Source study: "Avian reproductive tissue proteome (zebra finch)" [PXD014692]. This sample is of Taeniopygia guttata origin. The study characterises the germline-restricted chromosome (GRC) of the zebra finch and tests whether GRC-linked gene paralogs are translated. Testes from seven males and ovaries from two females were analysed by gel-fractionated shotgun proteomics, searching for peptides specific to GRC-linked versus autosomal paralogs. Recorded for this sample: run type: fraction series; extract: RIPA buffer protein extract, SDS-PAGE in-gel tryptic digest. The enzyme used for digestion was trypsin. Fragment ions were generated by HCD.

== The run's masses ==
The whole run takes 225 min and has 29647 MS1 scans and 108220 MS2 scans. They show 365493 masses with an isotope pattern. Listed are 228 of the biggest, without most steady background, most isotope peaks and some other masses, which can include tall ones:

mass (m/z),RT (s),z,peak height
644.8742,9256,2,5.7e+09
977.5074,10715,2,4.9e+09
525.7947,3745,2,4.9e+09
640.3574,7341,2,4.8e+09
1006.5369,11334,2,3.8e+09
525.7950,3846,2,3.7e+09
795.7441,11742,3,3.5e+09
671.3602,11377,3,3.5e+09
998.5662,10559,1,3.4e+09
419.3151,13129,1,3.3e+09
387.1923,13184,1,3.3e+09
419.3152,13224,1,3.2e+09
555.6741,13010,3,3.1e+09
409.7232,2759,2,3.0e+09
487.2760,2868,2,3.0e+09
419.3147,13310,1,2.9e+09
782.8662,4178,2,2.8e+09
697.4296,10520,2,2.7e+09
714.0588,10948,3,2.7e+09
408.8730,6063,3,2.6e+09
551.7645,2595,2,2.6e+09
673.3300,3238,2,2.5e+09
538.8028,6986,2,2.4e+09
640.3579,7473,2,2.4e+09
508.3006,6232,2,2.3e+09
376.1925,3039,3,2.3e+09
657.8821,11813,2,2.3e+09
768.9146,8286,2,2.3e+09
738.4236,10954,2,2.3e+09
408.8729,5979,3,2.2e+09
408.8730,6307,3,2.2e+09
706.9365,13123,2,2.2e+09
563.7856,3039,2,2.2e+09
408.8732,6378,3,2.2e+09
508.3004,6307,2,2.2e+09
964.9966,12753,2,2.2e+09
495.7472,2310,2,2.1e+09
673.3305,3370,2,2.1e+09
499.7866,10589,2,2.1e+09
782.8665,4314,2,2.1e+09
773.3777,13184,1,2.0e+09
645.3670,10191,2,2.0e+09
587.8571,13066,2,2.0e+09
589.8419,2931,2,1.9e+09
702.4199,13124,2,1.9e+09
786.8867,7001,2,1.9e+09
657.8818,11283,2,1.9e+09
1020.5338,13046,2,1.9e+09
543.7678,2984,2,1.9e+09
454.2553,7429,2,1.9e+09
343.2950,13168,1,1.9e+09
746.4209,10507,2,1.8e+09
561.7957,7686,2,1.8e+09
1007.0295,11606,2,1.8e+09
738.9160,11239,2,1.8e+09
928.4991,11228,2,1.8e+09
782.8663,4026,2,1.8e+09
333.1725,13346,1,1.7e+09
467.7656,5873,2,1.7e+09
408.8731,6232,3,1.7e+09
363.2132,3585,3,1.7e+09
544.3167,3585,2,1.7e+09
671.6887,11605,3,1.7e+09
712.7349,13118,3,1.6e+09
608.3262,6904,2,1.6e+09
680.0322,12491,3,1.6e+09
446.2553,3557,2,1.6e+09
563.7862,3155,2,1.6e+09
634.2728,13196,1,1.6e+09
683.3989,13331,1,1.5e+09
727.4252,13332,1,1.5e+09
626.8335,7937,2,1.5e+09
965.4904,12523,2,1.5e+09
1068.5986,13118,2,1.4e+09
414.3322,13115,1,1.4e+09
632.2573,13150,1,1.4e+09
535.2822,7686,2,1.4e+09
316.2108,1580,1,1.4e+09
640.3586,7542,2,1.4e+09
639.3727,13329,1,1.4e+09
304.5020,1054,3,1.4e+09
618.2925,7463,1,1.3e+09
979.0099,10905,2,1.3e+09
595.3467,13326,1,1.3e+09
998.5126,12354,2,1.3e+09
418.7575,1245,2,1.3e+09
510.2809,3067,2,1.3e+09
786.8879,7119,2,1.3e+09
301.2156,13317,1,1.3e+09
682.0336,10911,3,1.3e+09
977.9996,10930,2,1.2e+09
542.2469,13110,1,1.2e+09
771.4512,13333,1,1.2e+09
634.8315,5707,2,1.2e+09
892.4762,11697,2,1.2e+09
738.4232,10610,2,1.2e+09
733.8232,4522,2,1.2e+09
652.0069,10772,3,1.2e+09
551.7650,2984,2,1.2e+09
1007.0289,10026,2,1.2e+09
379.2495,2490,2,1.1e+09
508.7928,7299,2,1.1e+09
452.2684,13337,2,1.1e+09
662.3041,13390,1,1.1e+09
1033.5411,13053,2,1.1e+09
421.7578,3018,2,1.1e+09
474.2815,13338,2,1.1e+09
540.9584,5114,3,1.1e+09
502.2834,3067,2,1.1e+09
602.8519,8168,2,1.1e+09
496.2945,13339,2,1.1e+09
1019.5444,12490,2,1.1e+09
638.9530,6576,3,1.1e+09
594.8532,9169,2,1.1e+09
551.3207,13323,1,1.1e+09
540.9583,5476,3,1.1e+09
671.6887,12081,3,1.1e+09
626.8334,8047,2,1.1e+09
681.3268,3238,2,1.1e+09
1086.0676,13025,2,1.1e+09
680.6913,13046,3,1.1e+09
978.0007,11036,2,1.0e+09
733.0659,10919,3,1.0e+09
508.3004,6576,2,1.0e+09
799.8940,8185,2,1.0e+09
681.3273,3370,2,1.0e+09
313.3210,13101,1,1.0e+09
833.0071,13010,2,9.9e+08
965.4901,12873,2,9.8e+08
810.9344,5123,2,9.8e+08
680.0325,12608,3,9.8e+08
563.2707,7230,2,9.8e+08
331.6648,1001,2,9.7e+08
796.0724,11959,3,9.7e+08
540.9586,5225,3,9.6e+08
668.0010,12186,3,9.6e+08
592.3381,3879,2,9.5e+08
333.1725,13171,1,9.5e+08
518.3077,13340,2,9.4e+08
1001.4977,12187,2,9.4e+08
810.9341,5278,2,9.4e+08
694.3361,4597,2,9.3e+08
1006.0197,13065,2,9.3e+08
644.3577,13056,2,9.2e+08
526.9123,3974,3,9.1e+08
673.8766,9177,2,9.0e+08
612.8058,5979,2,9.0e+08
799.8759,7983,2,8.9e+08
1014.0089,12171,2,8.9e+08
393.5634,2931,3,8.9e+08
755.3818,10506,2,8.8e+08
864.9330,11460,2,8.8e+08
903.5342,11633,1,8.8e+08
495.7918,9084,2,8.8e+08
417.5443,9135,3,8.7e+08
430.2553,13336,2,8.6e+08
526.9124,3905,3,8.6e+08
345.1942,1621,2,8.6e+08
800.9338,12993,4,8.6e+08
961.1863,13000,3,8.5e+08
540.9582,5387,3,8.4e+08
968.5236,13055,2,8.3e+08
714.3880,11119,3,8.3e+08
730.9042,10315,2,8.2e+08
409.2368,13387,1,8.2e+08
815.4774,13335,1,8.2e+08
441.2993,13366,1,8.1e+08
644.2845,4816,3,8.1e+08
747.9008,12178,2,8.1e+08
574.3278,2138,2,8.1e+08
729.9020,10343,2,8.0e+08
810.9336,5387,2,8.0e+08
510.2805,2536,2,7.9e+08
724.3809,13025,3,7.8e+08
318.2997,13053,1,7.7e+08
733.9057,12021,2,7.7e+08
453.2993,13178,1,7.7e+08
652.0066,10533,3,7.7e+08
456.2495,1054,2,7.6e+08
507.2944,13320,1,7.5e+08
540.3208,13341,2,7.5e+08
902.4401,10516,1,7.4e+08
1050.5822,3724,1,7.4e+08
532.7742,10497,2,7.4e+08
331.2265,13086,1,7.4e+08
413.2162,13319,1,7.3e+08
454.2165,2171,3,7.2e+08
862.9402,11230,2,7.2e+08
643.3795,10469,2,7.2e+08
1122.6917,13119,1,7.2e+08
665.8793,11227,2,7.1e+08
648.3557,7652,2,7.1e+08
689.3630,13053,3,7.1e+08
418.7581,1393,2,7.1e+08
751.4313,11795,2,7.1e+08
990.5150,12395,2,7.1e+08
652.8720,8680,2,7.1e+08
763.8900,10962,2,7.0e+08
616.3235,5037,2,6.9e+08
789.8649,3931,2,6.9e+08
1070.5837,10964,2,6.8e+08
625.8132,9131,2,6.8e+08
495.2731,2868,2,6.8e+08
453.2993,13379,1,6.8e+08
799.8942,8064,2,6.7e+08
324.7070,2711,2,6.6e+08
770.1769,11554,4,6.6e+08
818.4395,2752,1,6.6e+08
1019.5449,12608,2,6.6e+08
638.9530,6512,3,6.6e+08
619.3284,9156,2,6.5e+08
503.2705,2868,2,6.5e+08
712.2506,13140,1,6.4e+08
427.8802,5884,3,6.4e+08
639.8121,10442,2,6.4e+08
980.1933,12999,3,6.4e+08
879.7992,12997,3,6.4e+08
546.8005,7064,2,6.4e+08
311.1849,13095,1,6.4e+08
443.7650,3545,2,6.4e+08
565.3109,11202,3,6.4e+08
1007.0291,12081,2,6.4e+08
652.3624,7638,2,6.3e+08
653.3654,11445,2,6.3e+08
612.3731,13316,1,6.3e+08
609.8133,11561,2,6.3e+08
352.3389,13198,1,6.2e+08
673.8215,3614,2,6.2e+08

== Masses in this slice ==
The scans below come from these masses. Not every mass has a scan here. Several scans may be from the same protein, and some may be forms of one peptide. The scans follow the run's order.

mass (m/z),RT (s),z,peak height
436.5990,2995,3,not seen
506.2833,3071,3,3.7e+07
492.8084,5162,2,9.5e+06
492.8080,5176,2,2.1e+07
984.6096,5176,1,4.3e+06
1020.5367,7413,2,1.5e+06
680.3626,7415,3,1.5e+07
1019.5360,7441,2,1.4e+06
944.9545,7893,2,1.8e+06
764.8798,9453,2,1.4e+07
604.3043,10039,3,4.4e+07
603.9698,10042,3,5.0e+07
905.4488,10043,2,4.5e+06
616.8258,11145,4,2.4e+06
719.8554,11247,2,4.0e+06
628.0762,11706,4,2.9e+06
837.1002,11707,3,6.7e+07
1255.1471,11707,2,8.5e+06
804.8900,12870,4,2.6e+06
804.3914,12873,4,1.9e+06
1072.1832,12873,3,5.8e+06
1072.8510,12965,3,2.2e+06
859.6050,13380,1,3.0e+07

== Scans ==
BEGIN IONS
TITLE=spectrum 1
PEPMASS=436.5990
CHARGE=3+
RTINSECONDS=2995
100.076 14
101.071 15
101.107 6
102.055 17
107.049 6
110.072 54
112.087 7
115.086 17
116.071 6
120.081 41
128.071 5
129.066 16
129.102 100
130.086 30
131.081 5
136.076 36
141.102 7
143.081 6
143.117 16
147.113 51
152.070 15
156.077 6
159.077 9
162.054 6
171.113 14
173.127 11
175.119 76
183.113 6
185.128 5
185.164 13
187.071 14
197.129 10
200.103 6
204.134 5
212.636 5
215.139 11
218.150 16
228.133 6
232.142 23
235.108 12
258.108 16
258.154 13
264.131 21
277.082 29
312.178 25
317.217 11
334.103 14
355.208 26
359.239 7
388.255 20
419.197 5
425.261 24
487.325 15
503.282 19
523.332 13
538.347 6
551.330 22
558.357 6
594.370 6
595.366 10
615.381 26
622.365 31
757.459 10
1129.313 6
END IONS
What each peak is: 147.11 [y1 +K]; 218.15 [y2 +A]; 388.26 [y4 +GL]; 487.33 [y5 +V]; 558.36 [y6 +A]; 615.38 [y7 +G]; 757.46 [y9 +AA]; 258.15 [b2 +TR]; 355.21 [b3 +P]; 551.33 [b5 +PV]; 622.37 [b6 +A]; 129.10 [y1-H2O]; 130.09 [y1-NH3]; 523.33 [a5]; 594.37 [a6]; 200.10 [internal-AAG]; 228.13 [internal-GAV]; 101.11 [immonium K]; 112.09 [immonium R-NH3]
Best match: TRPPVAAGAVGLAK [very strong, 99%]

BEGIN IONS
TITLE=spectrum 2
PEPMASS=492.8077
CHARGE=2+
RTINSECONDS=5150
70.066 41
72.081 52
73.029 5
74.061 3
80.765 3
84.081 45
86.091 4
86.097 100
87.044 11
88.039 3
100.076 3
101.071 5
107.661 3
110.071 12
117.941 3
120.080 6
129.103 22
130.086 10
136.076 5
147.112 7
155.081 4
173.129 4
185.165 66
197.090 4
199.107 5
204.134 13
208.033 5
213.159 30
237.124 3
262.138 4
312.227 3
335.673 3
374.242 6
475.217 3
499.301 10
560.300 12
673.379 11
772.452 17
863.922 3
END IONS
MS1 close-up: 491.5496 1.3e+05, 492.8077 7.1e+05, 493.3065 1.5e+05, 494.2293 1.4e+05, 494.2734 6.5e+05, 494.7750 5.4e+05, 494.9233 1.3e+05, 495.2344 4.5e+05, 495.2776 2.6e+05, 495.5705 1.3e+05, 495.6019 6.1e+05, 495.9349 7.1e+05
What each peak is: 147.11 [y1 +K]; 204.13 [y2 +G]; 374.24 [y4 +GL]; 560.30 [y6 +AD]; 673.38 [y7 +L]; 772.45 [y8 +V]; 213.16 [b2 +LV]; 312.23 [b3 +V]; 129.10 [y1-H2O]; 130.09 [y1-NH3]; 185.17 [a2]; 72.08 [immonium V]; 84.08 [immonium K-NH3]; 86.10 [immonium L/I]; 88.04 [immonium D]
Best match: LVVLADGLGK [very strong, 99%]

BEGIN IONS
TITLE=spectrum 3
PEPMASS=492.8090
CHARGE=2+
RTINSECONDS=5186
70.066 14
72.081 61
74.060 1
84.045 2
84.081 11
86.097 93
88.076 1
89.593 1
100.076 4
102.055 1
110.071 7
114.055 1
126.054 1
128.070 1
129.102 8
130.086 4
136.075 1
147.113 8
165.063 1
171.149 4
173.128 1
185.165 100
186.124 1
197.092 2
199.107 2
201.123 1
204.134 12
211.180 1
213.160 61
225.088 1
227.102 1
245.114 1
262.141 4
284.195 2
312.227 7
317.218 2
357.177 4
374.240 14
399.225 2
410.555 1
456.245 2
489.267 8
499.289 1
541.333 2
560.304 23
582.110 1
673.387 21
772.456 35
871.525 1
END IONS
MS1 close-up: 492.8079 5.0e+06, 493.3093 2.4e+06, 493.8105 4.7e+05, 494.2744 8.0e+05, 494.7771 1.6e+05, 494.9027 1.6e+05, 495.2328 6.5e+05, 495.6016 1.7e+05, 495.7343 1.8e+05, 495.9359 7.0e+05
Same precursor as scan 2. The peaks in common include scan 2's b2, b3, y1, y2, y4, y6, y7 and y8.
What each peak is: 147.11 [y1 +K]; 204.13 [y2 +G]; 317.22 [y3 +L]; 374.24 [y4 +G]; 489.27 [y5 +D]; 560.30 [y6 +A]; 673.39 [y7 +L]; 772.46 [y8 +V]; 871.53 [y9 +V]; 213.16 [b2 +LV]; 312.23 [b3 +V]; 129.10 [y1-H2O]; 130.09 [y1-NH3]; 186.12 [y2-H2O]; 185.17 [a2]; 284.20 [internal-VLA]; 357.18 [internal-LADG]; 399.23 [internal-VLAD]; 72.08 [immonium V]; 84.08 [immonium K-NH3]; 86.10 [immonium L/I]
Best match: LVVLADGLGK [very strong, 99%]

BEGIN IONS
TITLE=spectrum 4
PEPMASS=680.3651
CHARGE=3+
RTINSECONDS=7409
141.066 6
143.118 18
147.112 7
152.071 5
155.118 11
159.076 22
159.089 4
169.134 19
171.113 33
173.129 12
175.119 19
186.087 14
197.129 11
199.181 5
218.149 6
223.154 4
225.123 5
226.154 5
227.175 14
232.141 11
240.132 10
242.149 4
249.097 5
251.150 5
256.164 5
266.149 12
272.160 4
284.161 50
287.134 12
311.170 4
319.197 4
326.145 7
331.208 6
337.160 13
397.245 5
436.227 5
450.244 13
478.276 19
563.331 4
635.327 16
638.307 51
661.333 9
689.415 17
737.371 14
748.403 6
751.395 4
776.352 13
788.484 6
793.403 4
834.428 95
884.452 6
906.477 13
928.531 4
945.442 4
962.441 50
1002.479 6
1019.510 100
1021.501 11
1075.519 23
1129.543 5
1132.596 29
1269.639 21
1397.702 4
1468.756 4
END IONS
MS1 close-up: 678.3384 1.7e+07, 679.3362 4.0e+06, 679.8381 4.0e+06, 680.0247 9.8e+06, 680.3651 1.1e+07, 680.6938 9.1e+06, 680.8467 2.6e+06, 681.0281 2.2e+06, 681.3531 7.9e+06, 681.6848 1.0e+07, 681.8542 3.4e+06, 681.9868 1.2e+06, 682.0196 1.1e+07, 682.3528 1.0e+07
What each peak is: 175.12 [y1 +R]; 232.14 [y2 +G]; 331.21 [y3 +V]; 478.28 [y4 +F]; 638.31 [y5 +C[Carbamidomethyl]]; 737.37 [y6 +V]; 834.43 [y7 +P]; 1019.51 [y9 +GQ]; 1132.60 [y10 +I]; 1269.64 [y11 +H]; 635.33 [y11++]; 1397.70 [y12 +Q]; 1468.76 [y13 +A]; 171.11 [b2 +IG]; 272.16 [b3 +T]; 906.48 [b9]; 1002.48 [y9-NH3]; 311.17 [b4-H2O]; 751.40 [b8-H2O]; 143.12 [a2]; 141.07 [internal-GT-H2O]; 159.08 [internal-GT]; 169.13 [internal-PV-CO]; 186.09 [internal-GQ]; 197.13 [internal-PV]; 223.15 [internal-HI-CO]; 242.15 [internal-QL]; 251.15 [internal-HI]; 287.13 [internal-TGQ]; 337.16 [internal-AQH]; 436.23 [internal-QHIG]; 450.24 [internal-LAQH]
Best match: IGTGQLAQHIGQPVC[Carbamidomethyl]FVGR as its M+1 isotope [very strong, 98%]

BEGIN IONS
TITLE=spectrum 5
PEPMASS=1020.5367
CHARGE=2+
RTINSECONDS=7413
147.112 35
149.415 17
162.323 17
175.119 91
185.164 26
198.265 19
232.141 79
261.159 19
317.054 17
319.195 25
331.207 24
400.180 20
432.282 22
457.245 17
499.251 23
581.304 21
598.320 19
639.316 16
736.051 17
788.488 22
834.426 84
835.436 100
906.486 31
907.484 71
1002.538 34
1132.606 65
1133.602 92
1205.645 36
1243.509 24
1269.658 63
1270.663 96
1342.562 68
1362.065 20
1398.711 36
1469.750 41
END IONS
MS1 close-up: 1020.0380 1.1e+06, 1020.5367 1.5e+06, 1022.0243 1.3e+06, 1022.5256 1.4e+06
What each peak is: 175.12 [y1 +R]; 232.14 [y2 +G]; 331.21 [y3 +V]; 834.43 [y7]; 1132.61 [y10 +IGQ]; 1269.66 [y11 +H]; 1398.71 [y12 +Q[Deamidated]]; 1469.75 [y13 +A]; 457.25 [b5]; 907.48 [b9]; 1205.65 [b12 +IGQ]; 1002.54 [b10-H2O]; 835.44 [y7 iso1]; 1133.60 [y10 iso1]; 1270.66 [y11 iso1]
Best match: IGTGQLAQ[Deamidated]HIGQPVC[Carbamidomethyl]FVGR as its M+1 isotope [moderate, 70%]; alternatively IGTGQLAQHIGQPVC[Carbamidomethyl]FVGR as its M+2 isotope [very weak, 20%]
Deamidation and a 13C precursor both add about 1 Da.

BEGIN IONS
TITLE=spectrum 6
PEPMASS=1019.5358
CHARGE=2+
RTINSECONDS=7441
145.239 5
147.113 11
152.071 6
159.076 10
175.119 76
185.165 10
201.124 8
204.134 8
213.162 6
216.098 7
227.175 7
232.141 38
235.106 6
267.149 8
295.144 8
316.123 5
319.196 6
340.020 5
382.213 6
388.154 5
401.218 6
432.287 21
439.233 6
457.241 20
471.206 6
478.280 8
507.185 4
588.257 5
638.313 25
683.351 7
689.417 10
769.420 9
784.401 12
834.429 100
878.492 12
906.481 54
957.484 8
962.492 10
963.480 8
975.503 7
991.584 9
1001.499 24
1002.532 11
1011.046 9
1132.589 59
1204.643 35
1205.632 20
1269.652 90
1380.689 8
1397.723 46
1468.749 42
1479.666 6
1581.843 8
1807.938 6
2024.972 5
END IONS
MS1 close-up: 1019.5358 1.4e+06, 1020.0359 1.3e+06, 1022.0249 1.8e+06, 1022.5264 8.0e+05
What each peak is: 175.12 [y1 +R]; 232.14 [y2 +G]; 478.28 [y4 +FV]; 638.31 [y5 +C[Carbamidomethyl]]; 834.43 [y7 +PV]; 962.49 [y8 +Q]; 1132.59 [y10 +IG]; 1269.65 [y11 +H]; 1397.72 [y12 +Q]; 1468.75 [y13 +A]; 1581.84 [y14 +L]; 457.24 [b5]; 769.42 [b8 +LAQ]; 906.48 [b9 +H]; 1204.64 [b12 +IGQ]; 1380.69 [y12-NH3]; 439.23 [b5-H2O]; 1002.53 [b10-NH3]; 159.08 [internal-GT]; 216.10 [internal-GTG]
Best match: IGTGQLAQHIGQPVC[Carbamidomethyl]FVGR [very strong, 99%]

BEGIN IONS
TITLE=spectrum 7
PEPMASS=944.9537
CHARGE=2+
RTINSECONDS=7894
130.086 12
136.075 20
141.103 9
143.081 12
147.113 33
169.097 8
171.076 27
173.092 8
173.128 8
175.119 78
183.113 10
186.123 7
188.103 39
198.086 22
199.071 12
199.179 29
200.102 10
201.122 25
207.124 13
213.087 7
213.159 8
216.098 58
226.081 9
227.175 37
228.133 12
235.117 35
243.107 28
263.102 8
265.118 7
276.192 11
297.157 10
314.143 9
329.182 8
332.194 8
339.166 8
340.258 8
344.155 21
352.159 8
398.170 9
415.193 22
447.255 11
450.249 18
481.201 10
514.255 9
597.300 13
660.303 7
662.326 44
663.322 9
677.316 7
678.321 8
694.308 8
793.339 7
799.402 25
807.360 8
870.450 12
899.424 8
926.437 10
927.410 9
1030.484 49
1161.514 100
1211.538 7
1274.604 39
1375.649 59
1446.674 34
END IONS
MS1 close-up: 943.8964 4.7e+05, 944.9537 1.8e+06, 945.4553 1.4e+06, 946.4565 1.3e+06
What each peak is: 175.12 [y1 +R]; 450.25 [y3 +QF]; 799.40 [y6 +SYV]; 870.45 [y7 +A]; 1030.48 [y8 +C[Carbamidomethyl]]; 1161.51 [y9 +M]; 1274.60 [y10 +I]; 1375.65 [y11 +T]; 1446.67 [y12 +A]; 201.12 [b2 +VT]; 514.26 [b5 +NQA]; 183.11 [b2-H2O]; 297.16 [b3-H2O]; 597.30 [b6-H2O]; 173.13 [a2]; 173.09 [internal-AT]; 188.10 [internal-TN-CO]; 198.09 [internal-TN-H2O]; 200.10 [internal-QA]; 216.10 [internal-TN]; 228.13 [internal-VQ]; 243.11 [internal-NQ]; 314.14 [internal-NQA]; 344.16 [internal-TNQ]; 415.19 [internal-TNQA]; 136.08 [immonium Y]
Best match: VTNQATIMC[Carbamidomethyl]ASYVQFR [very strong, 99%]

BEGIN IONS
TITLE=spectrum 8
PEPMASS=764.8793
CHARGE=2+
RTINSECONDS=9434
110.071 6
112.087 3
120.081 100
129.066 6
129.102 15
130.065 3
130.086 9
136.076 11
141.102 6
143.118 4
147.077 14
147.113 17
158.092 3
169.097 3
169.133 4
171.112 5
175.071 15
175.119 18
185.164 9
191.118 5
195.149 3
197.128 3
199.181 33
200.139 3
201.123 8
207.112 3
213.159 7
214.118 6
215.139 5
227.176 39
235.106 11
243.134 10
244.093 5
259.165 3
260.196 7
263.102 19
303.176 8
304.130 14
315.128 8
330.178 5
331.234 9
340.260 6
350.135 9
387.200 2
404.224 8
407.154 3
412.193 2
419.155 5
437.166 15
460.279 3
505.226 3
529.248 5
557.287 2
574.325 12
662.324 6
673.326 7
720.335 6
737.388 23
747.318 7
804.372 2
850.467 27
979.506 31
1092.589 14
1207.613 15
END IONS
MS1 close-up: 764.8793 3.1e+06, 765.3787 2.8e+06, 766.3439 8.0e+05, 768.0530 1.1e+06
What each peak is: 147.11 [y1 +K]; 260.20 [y2 +L]; 331.23 [y3 +A]; 460.28 [y4 +E]; 574.33 [y5 +N]; 737.39 [y6 +Y]; 850.47 [y7 +L]; 979.51 [y8 +E]; 1092.59 [y9 +L]; 1207.61 [y10 +D]; 175.07 [b2 +SS]; 437.17 [b4 +FD]; 129.10 [y1-H2O]; 130.09 [y1-NH3]; 557.29 [y5-NH3]; 304.13 [b3-H2O]; 419.16 [b4-H2O]; 147.08 [a2]; 207.11 [internal-SF-CO]; 215.14 [internal-LE-CO]; 235.11 [internal-SF]; 243.13 [internal-LE]; 244.09 [internal-NE]; 263.10 [internal-FD]; 315.13 [internal-NEA]; 350.14 [internal-SFD]; 407.15 [internal-YNE]; 505.23 [internal-FDLE]; 120.08 [immonium F]; 136.08 [immonium Y]
Best match: SSFDLELYNEALK [very strong, 99%]

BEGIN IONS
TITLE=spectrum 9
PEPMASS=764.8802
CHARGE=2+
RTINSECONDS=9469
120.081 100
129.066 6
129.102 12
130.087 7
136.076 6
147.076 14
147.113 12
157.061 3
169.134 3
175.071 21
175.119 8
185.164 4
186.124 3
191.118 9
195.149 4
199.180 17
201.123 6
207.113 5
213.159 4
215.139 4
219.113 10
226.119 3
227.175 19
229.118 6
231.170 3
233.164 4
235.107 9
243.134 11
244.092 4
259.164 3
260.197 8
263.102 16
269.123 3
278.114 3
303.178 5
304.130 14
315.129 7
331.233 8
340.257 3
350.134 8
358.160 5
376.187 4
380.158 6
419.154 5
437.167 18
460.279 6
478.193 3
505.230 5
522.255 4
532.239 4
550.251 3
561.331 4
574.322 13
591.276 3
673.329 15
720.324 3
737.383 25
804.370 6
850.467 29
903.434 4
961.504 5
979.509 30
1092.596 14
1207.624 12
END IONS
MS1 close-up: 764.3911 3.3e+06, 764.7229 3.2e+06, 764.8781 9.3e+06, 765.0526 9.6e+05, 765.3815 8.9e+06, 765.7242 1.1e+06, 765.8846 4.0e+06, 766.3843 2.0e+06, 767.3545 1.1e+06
The same precursor as scan 8. Shared peaks include that scan's y3, y4, y5, y6, y7, y8, y9 and y10.
What each peak is: 147.11 [y1 +K]; 260.20 [y2 +L]; 331.23 [y3 +A]; 460.28 [y4 +E]; 574.32 [y5 +N]; 737.38 [y6 +Y]; 850.47 [y7 +L]; 979.51 [y8 +E]; 1092.60 [y9 +L]; 1207.62 [y10 +D]; 175.07 [b2 +SS]; 437.17 [b4 +FD]; 550.25 [b5 +L]; 129.10 [y1-H2O]; 130.09 [y1-NH3]; 961.50 [y8-H2O]; 157.06 [b2-H2O]; 304.13 [b3-H2O]; 419.15 [b4-H2O]; 532.24 [b5-H2O]; 147.08 [a2]; 522.26 [a5]; 201.12 [internal-DL-CO]; 207.11 [internal-SF-CO]; 215.14 [internal-LE-CO]; 229.12 [internal-DL]; 235.11 [internal-SF]; 243.13 [internal-LE]; 244.09 [internal-NE]; 263.10 [internal-FD]; 278.11 [internal-YN]; 315.13 [internal-NEA]; 350.13 [internal-SFD]; 358.16 [internal-DLE]; 376.19 [internal-FDL]; 478.19 [internal-YNEA]; 505.23 [internal-FDLE]; 120.08 [immonium F]; 136.08 [immonium Y]
Best match: SSFDLELYNEALK [very strong, 99%]

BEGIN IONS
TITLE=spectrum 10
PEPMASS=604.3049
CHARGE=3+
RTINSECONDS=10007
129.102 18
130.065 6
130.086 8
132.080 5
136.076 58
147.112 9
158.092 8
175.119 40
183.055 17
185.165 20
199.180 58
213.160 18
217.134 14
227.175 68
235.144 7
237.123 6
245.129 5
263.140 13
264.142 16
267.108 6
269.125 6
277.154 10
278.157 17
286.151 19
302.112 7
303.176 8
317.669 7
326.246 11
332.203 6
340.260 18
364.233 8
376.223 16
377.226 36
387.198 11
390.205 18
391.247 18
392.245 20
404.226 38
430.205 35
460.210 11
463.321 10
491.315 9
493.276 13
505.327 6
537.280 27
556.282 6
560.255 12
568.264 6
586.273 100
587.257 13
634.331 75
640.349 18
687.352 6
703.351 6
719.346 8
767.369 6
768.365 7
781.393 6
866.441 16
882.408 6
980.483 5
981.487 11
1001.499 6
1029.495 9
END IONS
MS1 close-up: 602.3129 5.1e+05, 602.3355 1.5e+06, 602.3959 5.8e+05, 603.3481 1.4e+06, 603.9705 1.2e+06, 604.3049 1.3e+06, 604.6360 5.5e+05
What each peak is: 175.12 [y1 +R]; 390.21 [y4 +GTG]; 537.28 [y5 +F]; 634.33 [y6 +P]; 317.67 [y6++]; 781.39 [y7 +F]; 227.18 [b2 +II]; 364.23 [b3 +H]; 493.28 [b4 +E]; 640.35 [b5 +F]; 866.44 [b7 +PE]; 1029.50 [b8 +Y]; 158.09 [y1-NH3]; 199.18 [a2]; 136.08 [immonium Y]
Best match: IIHEFPEYFPFGTGR as its M+1 isotope [very strong, 99%]

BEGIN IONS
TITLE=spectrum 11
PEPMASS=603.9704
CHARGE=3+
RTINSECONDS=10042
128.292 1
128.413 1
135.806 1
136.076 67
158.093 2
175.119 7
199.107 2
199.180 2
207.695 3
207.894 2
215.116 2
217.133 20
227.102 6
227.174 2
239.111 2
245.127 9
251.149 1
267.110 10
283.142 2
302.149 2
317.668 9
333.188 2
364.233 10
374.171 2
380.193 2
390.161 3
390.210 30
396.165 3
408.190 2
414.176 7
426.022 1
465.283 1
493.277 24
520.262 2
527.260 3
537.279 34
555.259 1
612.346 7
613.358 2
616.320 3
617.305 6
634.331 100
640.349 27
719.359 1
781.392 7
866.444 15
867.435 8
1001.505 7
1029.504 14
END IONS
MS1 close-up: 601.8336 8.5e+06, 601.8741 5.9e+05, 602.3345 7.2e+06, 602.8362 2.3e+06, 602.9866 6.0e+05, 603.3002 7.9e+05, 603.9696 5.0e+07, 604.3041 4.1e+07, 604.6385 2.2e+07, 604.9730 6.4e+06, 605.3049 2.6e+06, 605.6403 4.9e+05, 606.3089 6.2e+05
What each peak is: 175.12 [y1 +R]; 333.19 [y3 +TG]; 390.21 [y4 +G]; 537.28 [y5 +F]; 634.33 [y6 +P]; 317.67 [y6++]; 781.39 [y7 +F]; 227.17 [b2 +II]; 364.23 [b3 +H]; 493.28 [b4 +E]; 640.35 [b5 +F]; 866.44 [b7 +PE]; 1029.50 [b8 +Y]; 158.09 [y1-NH3]; 215.12 [y2-NH3]; 616.32 [y6-H2O]; 617.31 [y6-NH3]; 199.18 [a2]; 465.28 [a4]; 612.35 [a5]; 1001.51 [a8]; 199.11 [internal-PE-CO]; 217.13 [internal-FP-CO]; 227.10 [internal-PE]; 245.13 [internal-FP]; 251.15 [internal-IH]; 267.11 [internal-HE]; 302.15 [internal-PFG]; 374.17 [internal-EFP]; 380.19 [internal-IHE]; 396.17 [internal-HEF-H2O]; 408.19 [internal-YFP]; 414.18 [internal-HEF]; 527.26 [internal-IHEF]; 555.26 [internal-YFPF]; 136.08 [immonium Y]
Best match: IIHEFPEYFPFGTGR [very strong, 99%]

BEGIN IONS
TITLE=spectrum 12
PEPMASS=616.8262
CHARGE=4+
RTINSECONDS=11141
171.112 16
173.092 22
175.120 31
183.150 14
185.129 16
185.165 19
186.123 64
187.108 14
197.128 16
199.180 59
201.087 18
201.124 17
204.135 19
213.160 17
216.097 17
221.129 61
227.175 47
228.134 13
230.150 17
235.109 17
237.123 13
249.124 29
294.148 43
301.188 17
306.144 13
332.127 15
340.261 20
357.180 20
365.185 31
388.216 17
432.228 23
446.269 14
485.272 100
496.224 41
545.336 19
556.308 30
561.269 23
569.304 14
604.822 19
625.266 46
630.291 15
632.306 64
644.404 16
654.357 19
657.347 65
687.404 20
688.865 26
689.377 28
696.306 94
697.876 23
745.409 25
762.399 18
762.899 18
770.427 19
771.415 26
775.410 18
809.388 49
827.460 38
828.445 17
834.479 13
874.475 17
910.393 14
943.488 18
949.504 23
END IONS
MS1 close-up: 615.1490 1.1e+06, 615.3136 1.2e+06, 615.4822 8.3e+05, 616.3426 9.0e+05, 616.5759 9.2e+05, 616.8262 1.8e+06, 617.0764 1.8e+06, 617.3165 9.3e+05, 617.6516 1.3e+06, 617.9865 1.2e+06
What each peak is: 294.15 [y2 +M[Oxidation]K]; 365.19 [y3 +A]; 496.22 [y4 +M]; 625.27 [y5 +E]; 696.31 [y6 +A]; 809.39 [y7 +L]; 249.12 [b2 +TF]; 306.14 [b3 +G]; 569.30 [b10++]; 604.82 [b11++ +A]; 654.36 [b12++ +V]; 697.88 [b13++ +S]; 771.42 [b14++ +F]; 230.15 [y2-CH4SO]; 301.19 [y3-CH4SO]; 432.23 [y4-CH4SO]; 561.27 [y5-CH4SO]; 632.31 [y6-CH4SO]; 688.87 [b13-H2O++]; 762.40 [b14-H2O++]; 762.90 [b14-NH3++]; 221.13 [a2]; 332.13 [internal-AEM]
Best match: TFGKPIVEHQAVSFLLAEMAM[Oxidation]K as its M+1 isotope [very strong, 98%]

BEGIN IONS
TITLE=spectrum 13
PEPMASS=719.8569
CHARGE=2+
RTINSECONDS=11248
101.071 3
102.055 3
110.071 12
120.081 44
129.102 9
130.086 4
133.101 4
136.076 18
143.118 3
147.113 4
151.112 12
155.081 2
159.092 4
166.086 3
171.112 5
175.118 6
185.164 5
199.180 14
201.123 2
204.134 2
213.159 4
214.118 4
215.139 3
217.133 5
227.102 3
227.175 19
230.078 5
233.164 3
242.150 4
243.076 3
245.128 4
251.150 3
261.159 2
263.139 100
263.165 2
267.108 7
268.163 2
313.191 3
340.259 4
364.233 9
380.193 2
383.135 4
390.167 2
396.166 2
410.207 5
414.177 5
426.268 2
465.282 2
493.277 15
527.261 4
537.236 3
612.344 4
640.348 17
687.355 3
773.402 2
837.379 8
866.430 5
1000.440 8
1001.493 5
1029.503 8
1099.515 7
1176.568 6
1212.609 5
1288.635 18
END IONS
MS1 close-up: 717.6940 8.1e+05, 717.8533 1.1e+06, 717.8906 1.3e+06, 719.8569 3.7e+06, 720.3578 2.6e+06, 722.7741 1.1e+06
Compared with scan 11, the neutral mass is about 371.19 Da lighter. Shared peaks include scan 11's b2, b3, b4, b5 and b8. Moved by the same mass: that scan's y5 to 166.09 (y1 here), y6 to 263.14 (y2 here), y7 to 410.21 (y3 here).
What each peak is: 166.09 [y1 +F]; 263.14 [y2 +P]; 410.21 [y3 +F]; 227.18 [b2 +II]; 364.23 [b3 +H]; 493.28 [b4 +E]; 640.35 [b5 +F]; 1029.50 [b8 +PEY]; 1176.57 [b9 +F]; 245.13 [y2-H2O]; 199.18 [a2]; 465.28 [a4]; 227.10 [internal-PE]; 251.15 [internal-IH]; 267.11 [internal-HE]; 380.19 [internal-IHE]; 390.17 [internal-PEY]; 396.17 [internal-HEF-H2O]; 414.18 [internal-HEF]; 527.26 [internal-IHEF]; 537.24 [internal-FPEY]; 102.06 [immonium E]; 110.07 [immonium H]; 120.08 [immonium F]; 136.08 [immonium Y]
Best match: IIHEFPEYFPF [very strong, 99%]

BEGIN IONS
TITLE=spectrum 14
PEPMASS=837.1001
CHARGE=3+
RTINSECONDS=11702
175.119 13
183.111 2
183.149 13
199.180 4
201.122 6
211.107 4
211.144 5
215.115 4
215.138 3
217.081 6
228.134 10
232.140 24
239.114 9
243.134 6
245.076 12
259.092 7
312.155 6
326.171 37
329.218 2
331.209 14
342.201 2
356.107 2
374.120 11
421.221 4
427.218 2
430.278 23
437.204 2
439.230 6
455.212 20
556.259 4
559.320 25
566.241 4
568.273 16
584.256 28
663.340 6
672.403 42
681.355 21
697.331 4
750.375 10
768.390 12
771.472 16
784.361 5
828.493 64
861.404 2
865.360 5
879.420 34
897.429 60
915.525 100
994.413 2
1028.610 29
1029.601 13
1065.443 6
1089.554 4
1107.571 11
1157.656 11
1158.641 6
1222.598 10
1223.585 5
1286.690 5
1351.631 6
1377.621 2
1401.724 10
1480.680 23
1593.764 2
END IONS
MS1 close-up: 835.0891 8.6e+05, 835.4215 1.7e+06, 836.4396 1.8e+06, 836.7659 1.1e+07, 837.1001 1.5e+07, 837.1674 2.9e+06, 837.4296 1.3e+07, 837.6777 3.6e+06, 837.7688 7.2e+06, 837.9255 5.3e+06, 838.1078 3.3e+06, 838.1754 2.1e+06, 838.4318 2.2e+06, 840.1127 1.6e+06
What each peak is: 175.12 [y1 +R]; 232.14 [y2 +G]; 331.21 [y3 +V]; 430.28 [y4 +V]; 559.32 [y5 +E]; 672.40 [y6 +I]; 771.47 [y7 +V]; 828.49 [y8 +G]; 915.53 [y9 +S]; 1028.61 [y10 +I]; 1157.66 [y11 +E]; 1286.69 [y12 +E]; 1401.72 [y13 +D]; 239.11 [b2 +HT]; 439.23 [b4 +TV]; 568.27 [b5 +E]; 681.36 [b6 +L]; 768.39 [b7 +S]; 897.43 [b8 +E]; 1107.57 [b10 +PL]; 1222.60 [b11 +D]; 1351.63 [b12 +E]; 1480.68 [b13 +E]; 1593.76 [b14 +I]; 1089.55 [b20++]; 215.12 [y2-NH3]; 421.22 [b4-H2O]; 663.34 [b6-H2O]; 750.38 [b7-H2O]; 879.42 [b8-H2O]; 183.11 [internal-TV-H2O]; 183.15 [internal-PL-CO]; 201.12 [internal-TV]; 211.14 [internal-PL]; 215.14 [internal-EL-CO]; 217.08 [internal-SE]; 243.13 [internal-EL]; 245.08 [internal-DE]; 259.09 [internal-EE]; 326.17 [internal-PLD]; 342.20 [internal-VEL]; 356.11 [internal-DEE-H2O]; 374.12 [internal-DEE]; 427.22 [internal-LSEP]; 455.21 [internal-EPLD]; 584.26 [internal-PLDEE]
Best match: HTTVELSEPLDEEISGVIEVVGR as its M+1 isotope [very strong, 99%]

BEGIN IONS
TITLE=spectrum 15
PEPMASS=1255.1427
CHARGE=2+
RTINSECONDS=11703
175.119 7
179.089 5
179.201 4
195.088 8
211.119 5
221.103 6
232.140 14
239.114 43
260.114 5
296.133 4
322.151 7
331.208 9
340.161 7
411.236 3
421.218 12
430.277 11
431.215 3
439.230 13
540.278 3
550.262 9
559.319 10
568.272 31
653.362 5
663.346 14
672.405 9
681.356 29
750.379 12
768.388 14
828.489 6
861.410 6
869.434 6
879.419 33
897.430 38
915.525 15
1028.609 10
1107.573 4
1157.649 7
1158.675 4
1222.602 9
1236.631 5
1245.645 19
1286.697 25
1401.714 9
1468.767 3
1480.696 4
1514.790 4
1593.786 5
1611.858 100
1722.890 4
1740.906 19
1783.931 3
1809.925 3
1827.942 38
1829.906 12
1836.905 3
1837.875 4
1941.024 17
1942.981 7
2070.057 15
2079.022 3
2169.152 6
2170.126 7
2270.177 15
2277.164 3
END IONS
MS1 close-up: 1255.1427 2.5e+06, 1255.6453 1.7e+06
What each peak is: 175.12 [y1 +R]; 232.14 [y2 +G]; 331.21 [y3 +V]; 430.28 [y4 +V]; 559.32 [y5 +E]; 672.41 [y6 +I]; 828.49 [y8 +GV]; 915.53 [y9 +S]; 1028.61 [y10 +I]; 1157.65 [y11 +E]; 1286.70 [y12 +E]; 1401.71 [y13 +D]; 1514.79 [y14 +L]; 1611.86 [y15 +P]; 1740.91 [y16 +E]; 1827.94 [y17 +S]; 1941.02 [y18 +L]; 2070.06 [y19 +E]; 2169.15 [y20 +V]; 2270.18 [y21 +T]; 239.11 [b2 +HT]; 340.16 [b3 +T]; 439.23 [b4 +V]; 568.27 [b5 +E]; 681.36 [b6 +L]; 768.39 [b7 +S]; 897.43 [b8 +E]; 1107.57 [b10 +PL]; 1222.60 [b11 +D]; 1480.70 [b13 +EE]; 1593.79 [b14 +I]; 1836.91 [b17 +SGV]; 2079.02 [b19 +IE]; 2277.16 [b21 +VV]; 1722.89 [y16-H2O]; 1809.93 [y17-H2O]; 221.10 [b2-H2O]; 322.15 [b3-H2O]; 421.22 [b4-H2O]; 550.26 [b5-H2O]; 663.35 [b6-H2O]; 750.38 [b7-H2O]; 879.42 [b8-H2O]; 211.12 [a2]; 411.24 [a4]; 540.28 [a5]; 653.36 [a6]; 869.43 [a8]; 1245.65 [precursor-H2O++]; 431.22 [internal-TTVE]
Best match: HTTVELSEPLDEEISGVIEVVGR as its M+1 isotope [very strong, 99%]

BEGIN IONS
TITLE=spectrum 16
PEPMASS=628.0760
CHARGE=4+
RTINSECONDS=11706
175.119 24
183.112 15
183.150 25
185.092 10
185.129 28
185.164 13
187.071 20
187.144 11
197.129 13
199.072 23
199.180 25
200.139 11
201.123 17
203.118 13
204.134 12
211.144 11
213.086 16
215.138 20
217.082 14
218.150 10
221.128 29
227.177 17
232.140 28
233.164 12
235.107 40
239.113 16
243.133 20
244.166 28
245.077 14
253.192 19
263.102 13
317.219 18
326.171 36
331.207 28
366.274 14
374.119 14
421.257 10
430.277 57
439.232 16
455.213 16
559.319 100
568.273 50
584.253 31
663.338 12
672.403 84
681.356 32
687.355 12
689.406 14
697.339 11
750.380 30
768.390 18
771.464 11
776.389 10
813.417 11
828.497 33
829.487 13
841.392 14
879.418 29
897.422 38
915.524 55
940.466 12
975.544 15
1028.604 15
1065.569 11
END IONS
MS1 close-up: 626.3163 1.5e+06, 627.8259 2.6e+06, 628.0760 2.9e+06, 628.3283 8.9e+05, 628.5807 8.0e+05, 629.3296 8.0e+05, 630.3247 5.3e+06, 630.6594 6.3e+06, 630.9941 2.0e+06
What each peak is: 175.12 [y1 +R]; 232.14 [y2 +G]; 331.21 [y3 +V]; 430.28 [y4 +V]; 559.32 [y5 +E]; 672.40 [y6 +I]; 771.46 [y7 +V]; 828.50 [y8 +G]; 915.52 [y9 +S]; 1028.60 [y10 +I]; 239.11 [b2 +HT]; 439.23 [b4 +TV]; 568.27 [b5 +E]; 681.36 [b6 +L]; 768.39 [b7 +S]; 897.42 [b8 +E]; 663.34 [b6-H2O]; 750.38 [b7-H2O]; 879.42 [b8-H2O]; 183.11 [internal-TV-H2O]; 183.15 [internal-PL-CO]; 199.07 [internal-SE-H2O]; 201.12 [internal-TV]; 211.14 [internal-PL]; 215.14 [internal-EL-CO]; 217.08 [internal-SE]; 243.13 [internal-EL]; 245.08 [internal-DE]; 326.17 [internal-PLD]; 374.12 [internal-DEE]; 455.21 [internal-EPLD]; 584.25 [internal-PLDEE]; 697.34 [internal-PLDEEI]
Best match: HTTVELSEPLDEEISGVIEVVGR as its M+1 isotope [very strong, 99%]

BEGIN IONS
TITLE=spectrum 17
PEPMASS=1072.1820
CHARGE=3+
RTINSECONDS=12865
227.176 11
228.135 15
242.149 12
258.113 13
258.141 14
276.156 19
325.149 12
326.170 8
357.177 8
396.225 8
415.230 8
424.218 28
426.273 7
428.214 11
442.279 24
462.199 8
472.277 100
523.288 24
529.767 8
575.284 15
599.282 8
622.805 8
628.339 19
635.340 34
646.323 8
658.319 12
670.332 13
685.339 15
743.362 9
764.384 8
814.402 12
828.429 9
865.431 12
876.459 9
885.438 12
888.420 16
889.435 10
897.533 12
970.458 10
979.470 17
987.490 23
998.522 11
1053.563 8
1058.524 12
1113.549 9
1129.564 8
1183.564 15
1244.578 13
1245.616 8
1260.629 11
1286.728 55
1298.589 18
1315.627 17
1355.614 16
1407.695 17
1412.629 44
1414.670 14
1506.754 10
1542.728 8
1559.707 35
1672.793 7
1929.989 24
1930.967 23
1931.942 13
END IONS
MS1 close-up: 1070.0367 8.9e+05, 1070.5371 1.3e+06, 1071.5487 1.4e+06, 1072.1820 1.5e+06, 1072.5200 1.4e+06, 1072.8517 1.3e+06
What each peak is: 276.16 [y2 +EK]; 472.28 [y4 +PV]; 635.34 [y5 +Y]; 764.38 [y6 +E]; 865.43 [y7 +T]; 979.47 [y8 +N]; 1183.56 [y10 +GF]; 1298.59 [y11 +N[Deamidated]]; 1355.61 [y12 +G]; 1412.63 [y13 +G]; 1559.71 [y14 +F]; 1672.79 [y15 +I]; 462.20 [b5]; 575.28 [b6 +I]; 646.32 [b7 +A]; 888.42 [b9 +NQ]; 987.49 [b10 +V]; 1058.52 [b11 +A]; 1129.56 [b12 +A]; 1244.58 [b13 +D]; 1315.63 [b14 +A]; 424.22 [y7-H2O++]; 970.46 [b10-NH3]; 228.14 [internal-QV]; 242.15 [internal-QI]; 326.17 [internal-PVE]; 357.18 [internal-AGDI]
Best match: AFAGDIANQVAADAVQIFGGN[Deamidated]GFNTEYPVEK [very strong, 99%]

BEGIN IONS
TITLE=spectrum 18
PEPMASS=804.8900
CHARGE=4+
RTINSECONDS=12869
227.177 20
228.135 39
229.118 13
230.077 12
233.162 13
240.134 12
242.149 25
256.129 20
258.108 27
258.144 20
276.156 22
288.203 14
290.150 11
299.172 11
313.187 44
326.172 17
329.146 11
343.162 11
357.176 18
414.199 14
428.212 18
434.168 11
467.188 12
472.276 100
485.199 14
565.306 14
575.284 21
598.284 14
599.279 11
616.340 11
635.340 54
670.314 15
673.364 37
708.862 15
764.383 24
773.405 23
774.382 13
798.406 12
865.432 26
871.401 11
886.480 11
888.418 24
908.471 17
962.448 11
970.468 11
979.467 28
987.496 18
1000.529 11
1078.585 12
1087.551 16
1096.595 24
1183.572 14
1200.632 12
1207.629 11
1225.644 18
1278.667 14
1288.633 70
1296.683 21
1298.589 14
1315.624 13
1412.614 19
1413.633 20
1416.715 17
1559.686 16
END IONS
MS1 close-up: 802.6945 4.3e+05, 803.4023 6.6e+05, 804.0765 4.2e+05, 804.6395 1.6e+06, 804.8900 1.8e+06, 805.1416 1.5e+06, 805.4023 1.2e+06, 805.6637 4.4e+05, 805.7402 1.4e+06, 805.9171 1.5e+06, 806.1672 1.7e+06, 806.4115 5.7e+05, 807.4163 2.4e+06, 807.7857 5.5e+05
What each peak is: 276.16 [y2 +EK]; 472.28 [y4 +PV]; 635.34 [y5 +Y]; 764.38 [y6 +E]; 865.43 [y7 +T]; 979.47 [y8 +N]; 1183.57 [y10 +GF]; 1298.59 [y11 +N[Deamidated]]; 1412.61 [y13 +GG]; 1559.69 [y14 +F]; 290.15 [b3 +AFA]; 575.28 [b6 +GDI]; 888.42 [b9 +ANQ]; 987.50 [b10 +V]; 1315.62 [b14]; 258.14 [y2-H2O]; 962.45 [y8-NH3]; 871.40 [b9-NH3]; 970.47 [b10-NH3]; 230.08 [internal-GGN[Deamidated]]; 242.15 [internal-VAA]; 258.11 [internal-AAD]; 299.17 [internal-IAN]; 326.17 [internal-PVE]; 329.15 [internal-AADA]; 357.18 [internal-AGDI]; 414.20 [internal-DIAN]; 434.17 [internal-N[Deamidated]GFN]
Best match: AFAGDIANQVAADAVQIFGGN[Deamidated]GFNTEYPVEK as its M+2 isotope [strong, 90%]

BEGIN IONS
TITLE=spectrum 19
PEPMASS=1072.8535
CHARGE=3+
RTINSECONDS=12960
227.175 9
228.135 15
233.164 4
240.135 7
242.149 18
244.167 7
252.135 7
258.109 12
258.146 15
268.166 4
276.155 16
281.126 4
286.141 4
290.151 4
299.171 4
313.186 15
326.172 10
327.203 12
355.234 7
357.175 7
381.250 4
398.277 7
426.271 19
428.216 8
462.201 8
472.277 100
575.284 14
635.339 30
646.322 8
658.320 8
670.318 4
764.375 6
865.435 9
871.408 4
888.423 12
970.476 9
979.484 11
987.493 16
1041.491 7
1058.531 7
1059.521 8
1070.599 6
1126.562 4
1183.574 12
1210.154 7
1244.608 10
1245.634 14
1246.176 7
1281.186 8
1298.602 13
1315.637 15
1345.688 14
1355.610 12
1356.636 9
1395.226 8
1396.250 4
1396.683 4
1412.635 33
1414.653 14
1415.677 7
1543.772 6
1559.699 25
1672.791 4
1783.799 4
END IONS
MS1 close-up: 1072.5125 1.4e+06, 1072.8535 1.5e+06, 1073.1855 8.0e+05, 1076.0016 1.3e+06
What each peak is: 276.16 [y2 +EK]; 472.28 [y4 +PV]; 635.34 [y5 +Y]; 764.38 [y6 +E]; 865.44 [y7 +T]; 979.48 [y8 +N]; 1126.56 [y9 +F]; 1183.57 [y10 +G]; 1298.60 [y11 +N[Deamidated]]; 1355.61 [y12 +G]; 1412.64 [y13 +G]; 1559.70 [y14 +F]; 1672.79 [y15 +I]; 290.15 [b3 +AFA]; 462.20 [b5 +GD]; 575.28 [b6 +I]; 646.32 [b7 +A]; 888.42 [b9 +NQ]; 987.49 [b10 +V]; 1058.53 [b11 +A]; 1244.61 [b13 +AD]; 1315.64 [b14 +A]; 258.15 [y2-H2O]; 1783.80 [y16-NH3]; 871.41 [b9-NH3]; 970.48 [b10-NH3]; 1041.49 [b11-NH3]; 1396.68 [b15-H2O]; 228.14 [internal-QV]; 242.15 [internal-QI]; 258.11 [internal-AAD]; 286.14 [internal-GDI]; 299.17 [internal-IAN]; 326.17 [internal-PVE]
Best match: AFAGDIANQVAADAVQIFGGN[Deamidated]GFNTEYPVEK as its M+2 isotope [strong, 90%]

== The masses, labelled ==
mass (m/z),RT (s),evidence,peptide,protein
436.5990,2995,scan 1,TRPPVAAGAVGLAK,RABGGTB
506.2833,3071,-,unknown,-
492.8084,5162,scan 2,LVVLADGLGK,RPA3
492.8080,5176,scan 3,LVVLADGLGK,RPA3
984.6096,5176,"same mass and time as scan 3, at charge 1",LVVLADGLGK,RPA3
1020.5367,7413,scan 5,IGTGQLAQ[Deamidated]HIGQPVC[Carbamidomethyl]FVGR as its M+1 isotope (uncertain),RPA3
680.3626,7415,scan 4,IGTGQLAQHIGQPVC[Carbamidomethyl]FVGR as its M+1 isotope,RPA3
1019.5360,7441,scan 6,IGTGQLAQHIGQPVC[Carbamidomethyl]FVGR,RPA3
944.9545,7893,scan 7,VTNQATIMC[Carbamidomethyl]ASYVQFR,RPA3
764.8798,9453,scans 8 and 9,SSFDLELYNEALK,RPA3
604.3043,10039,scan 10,IIHEFPEYFPFGTGR as its M+1 isotope,RPA3
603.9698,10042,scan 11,IIHEFPEYFPFGTGR,RPA3
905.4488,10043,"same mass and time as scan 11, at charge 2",IIHEFPEYFPFGTGR,RPA3
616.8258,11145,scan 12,TFGKPIVEHQAVSFLLAEMAM[Oxidation]K as its M+1 isotope,RABGGTB
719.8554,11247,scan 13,IIHEFPEYFPF,RPA3
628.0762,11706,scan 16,HTTVELSEPLDEEISGVIEVVGR as its M+1 isotope,RPA3
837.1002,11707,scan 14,HTTVELSEPLDEEISGVIEVVGR as its M+1 isotope,RPA3
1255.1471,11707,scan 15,HTTVELSEPLDEEISGVIEVVGR as its M+1 isotope,RPA3
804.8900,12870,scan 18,AFAGDIANQVAADAVQIFGGN[Deamidated]GFNTEYPVEK as its M+2 isotope,RABGGTB
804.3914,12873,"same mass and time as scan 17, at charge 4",AFAGDIANQVAADAVQIFGGN[Deamidated]GFNTEYPVEK,RABGGTB
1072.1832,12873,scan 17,AFAGDIANQVAADAVQIFGGN[Deamidated]GFNTEYPVEK,RABGGTB
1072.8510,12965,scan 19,AFAGDIANQVAADAVQIFGGN[Deamidated]GFNTEYPVEK as its M+2 isotope,RABGGTB
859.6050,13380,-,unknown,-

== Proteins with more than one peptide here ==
- Scans 1, 12, 17, 18 and 19: 3 peptides of Geranylgeranyl transferase type-2 subunit beta (RABGGTB, H0ZJL8). These scans cover residues 282-295, 310-331 and 361-391 of its 730 residues.
- Scans 2, 3, 4, 5, 6, 7, 8, 9, 10, 11, 13, 14, 15 and 16: 7 peptides of Replication protein A3 (RPA3, A0A674GXB1). These scans cover residues 135-153, 163-211 and 215-242 of its 244 residues.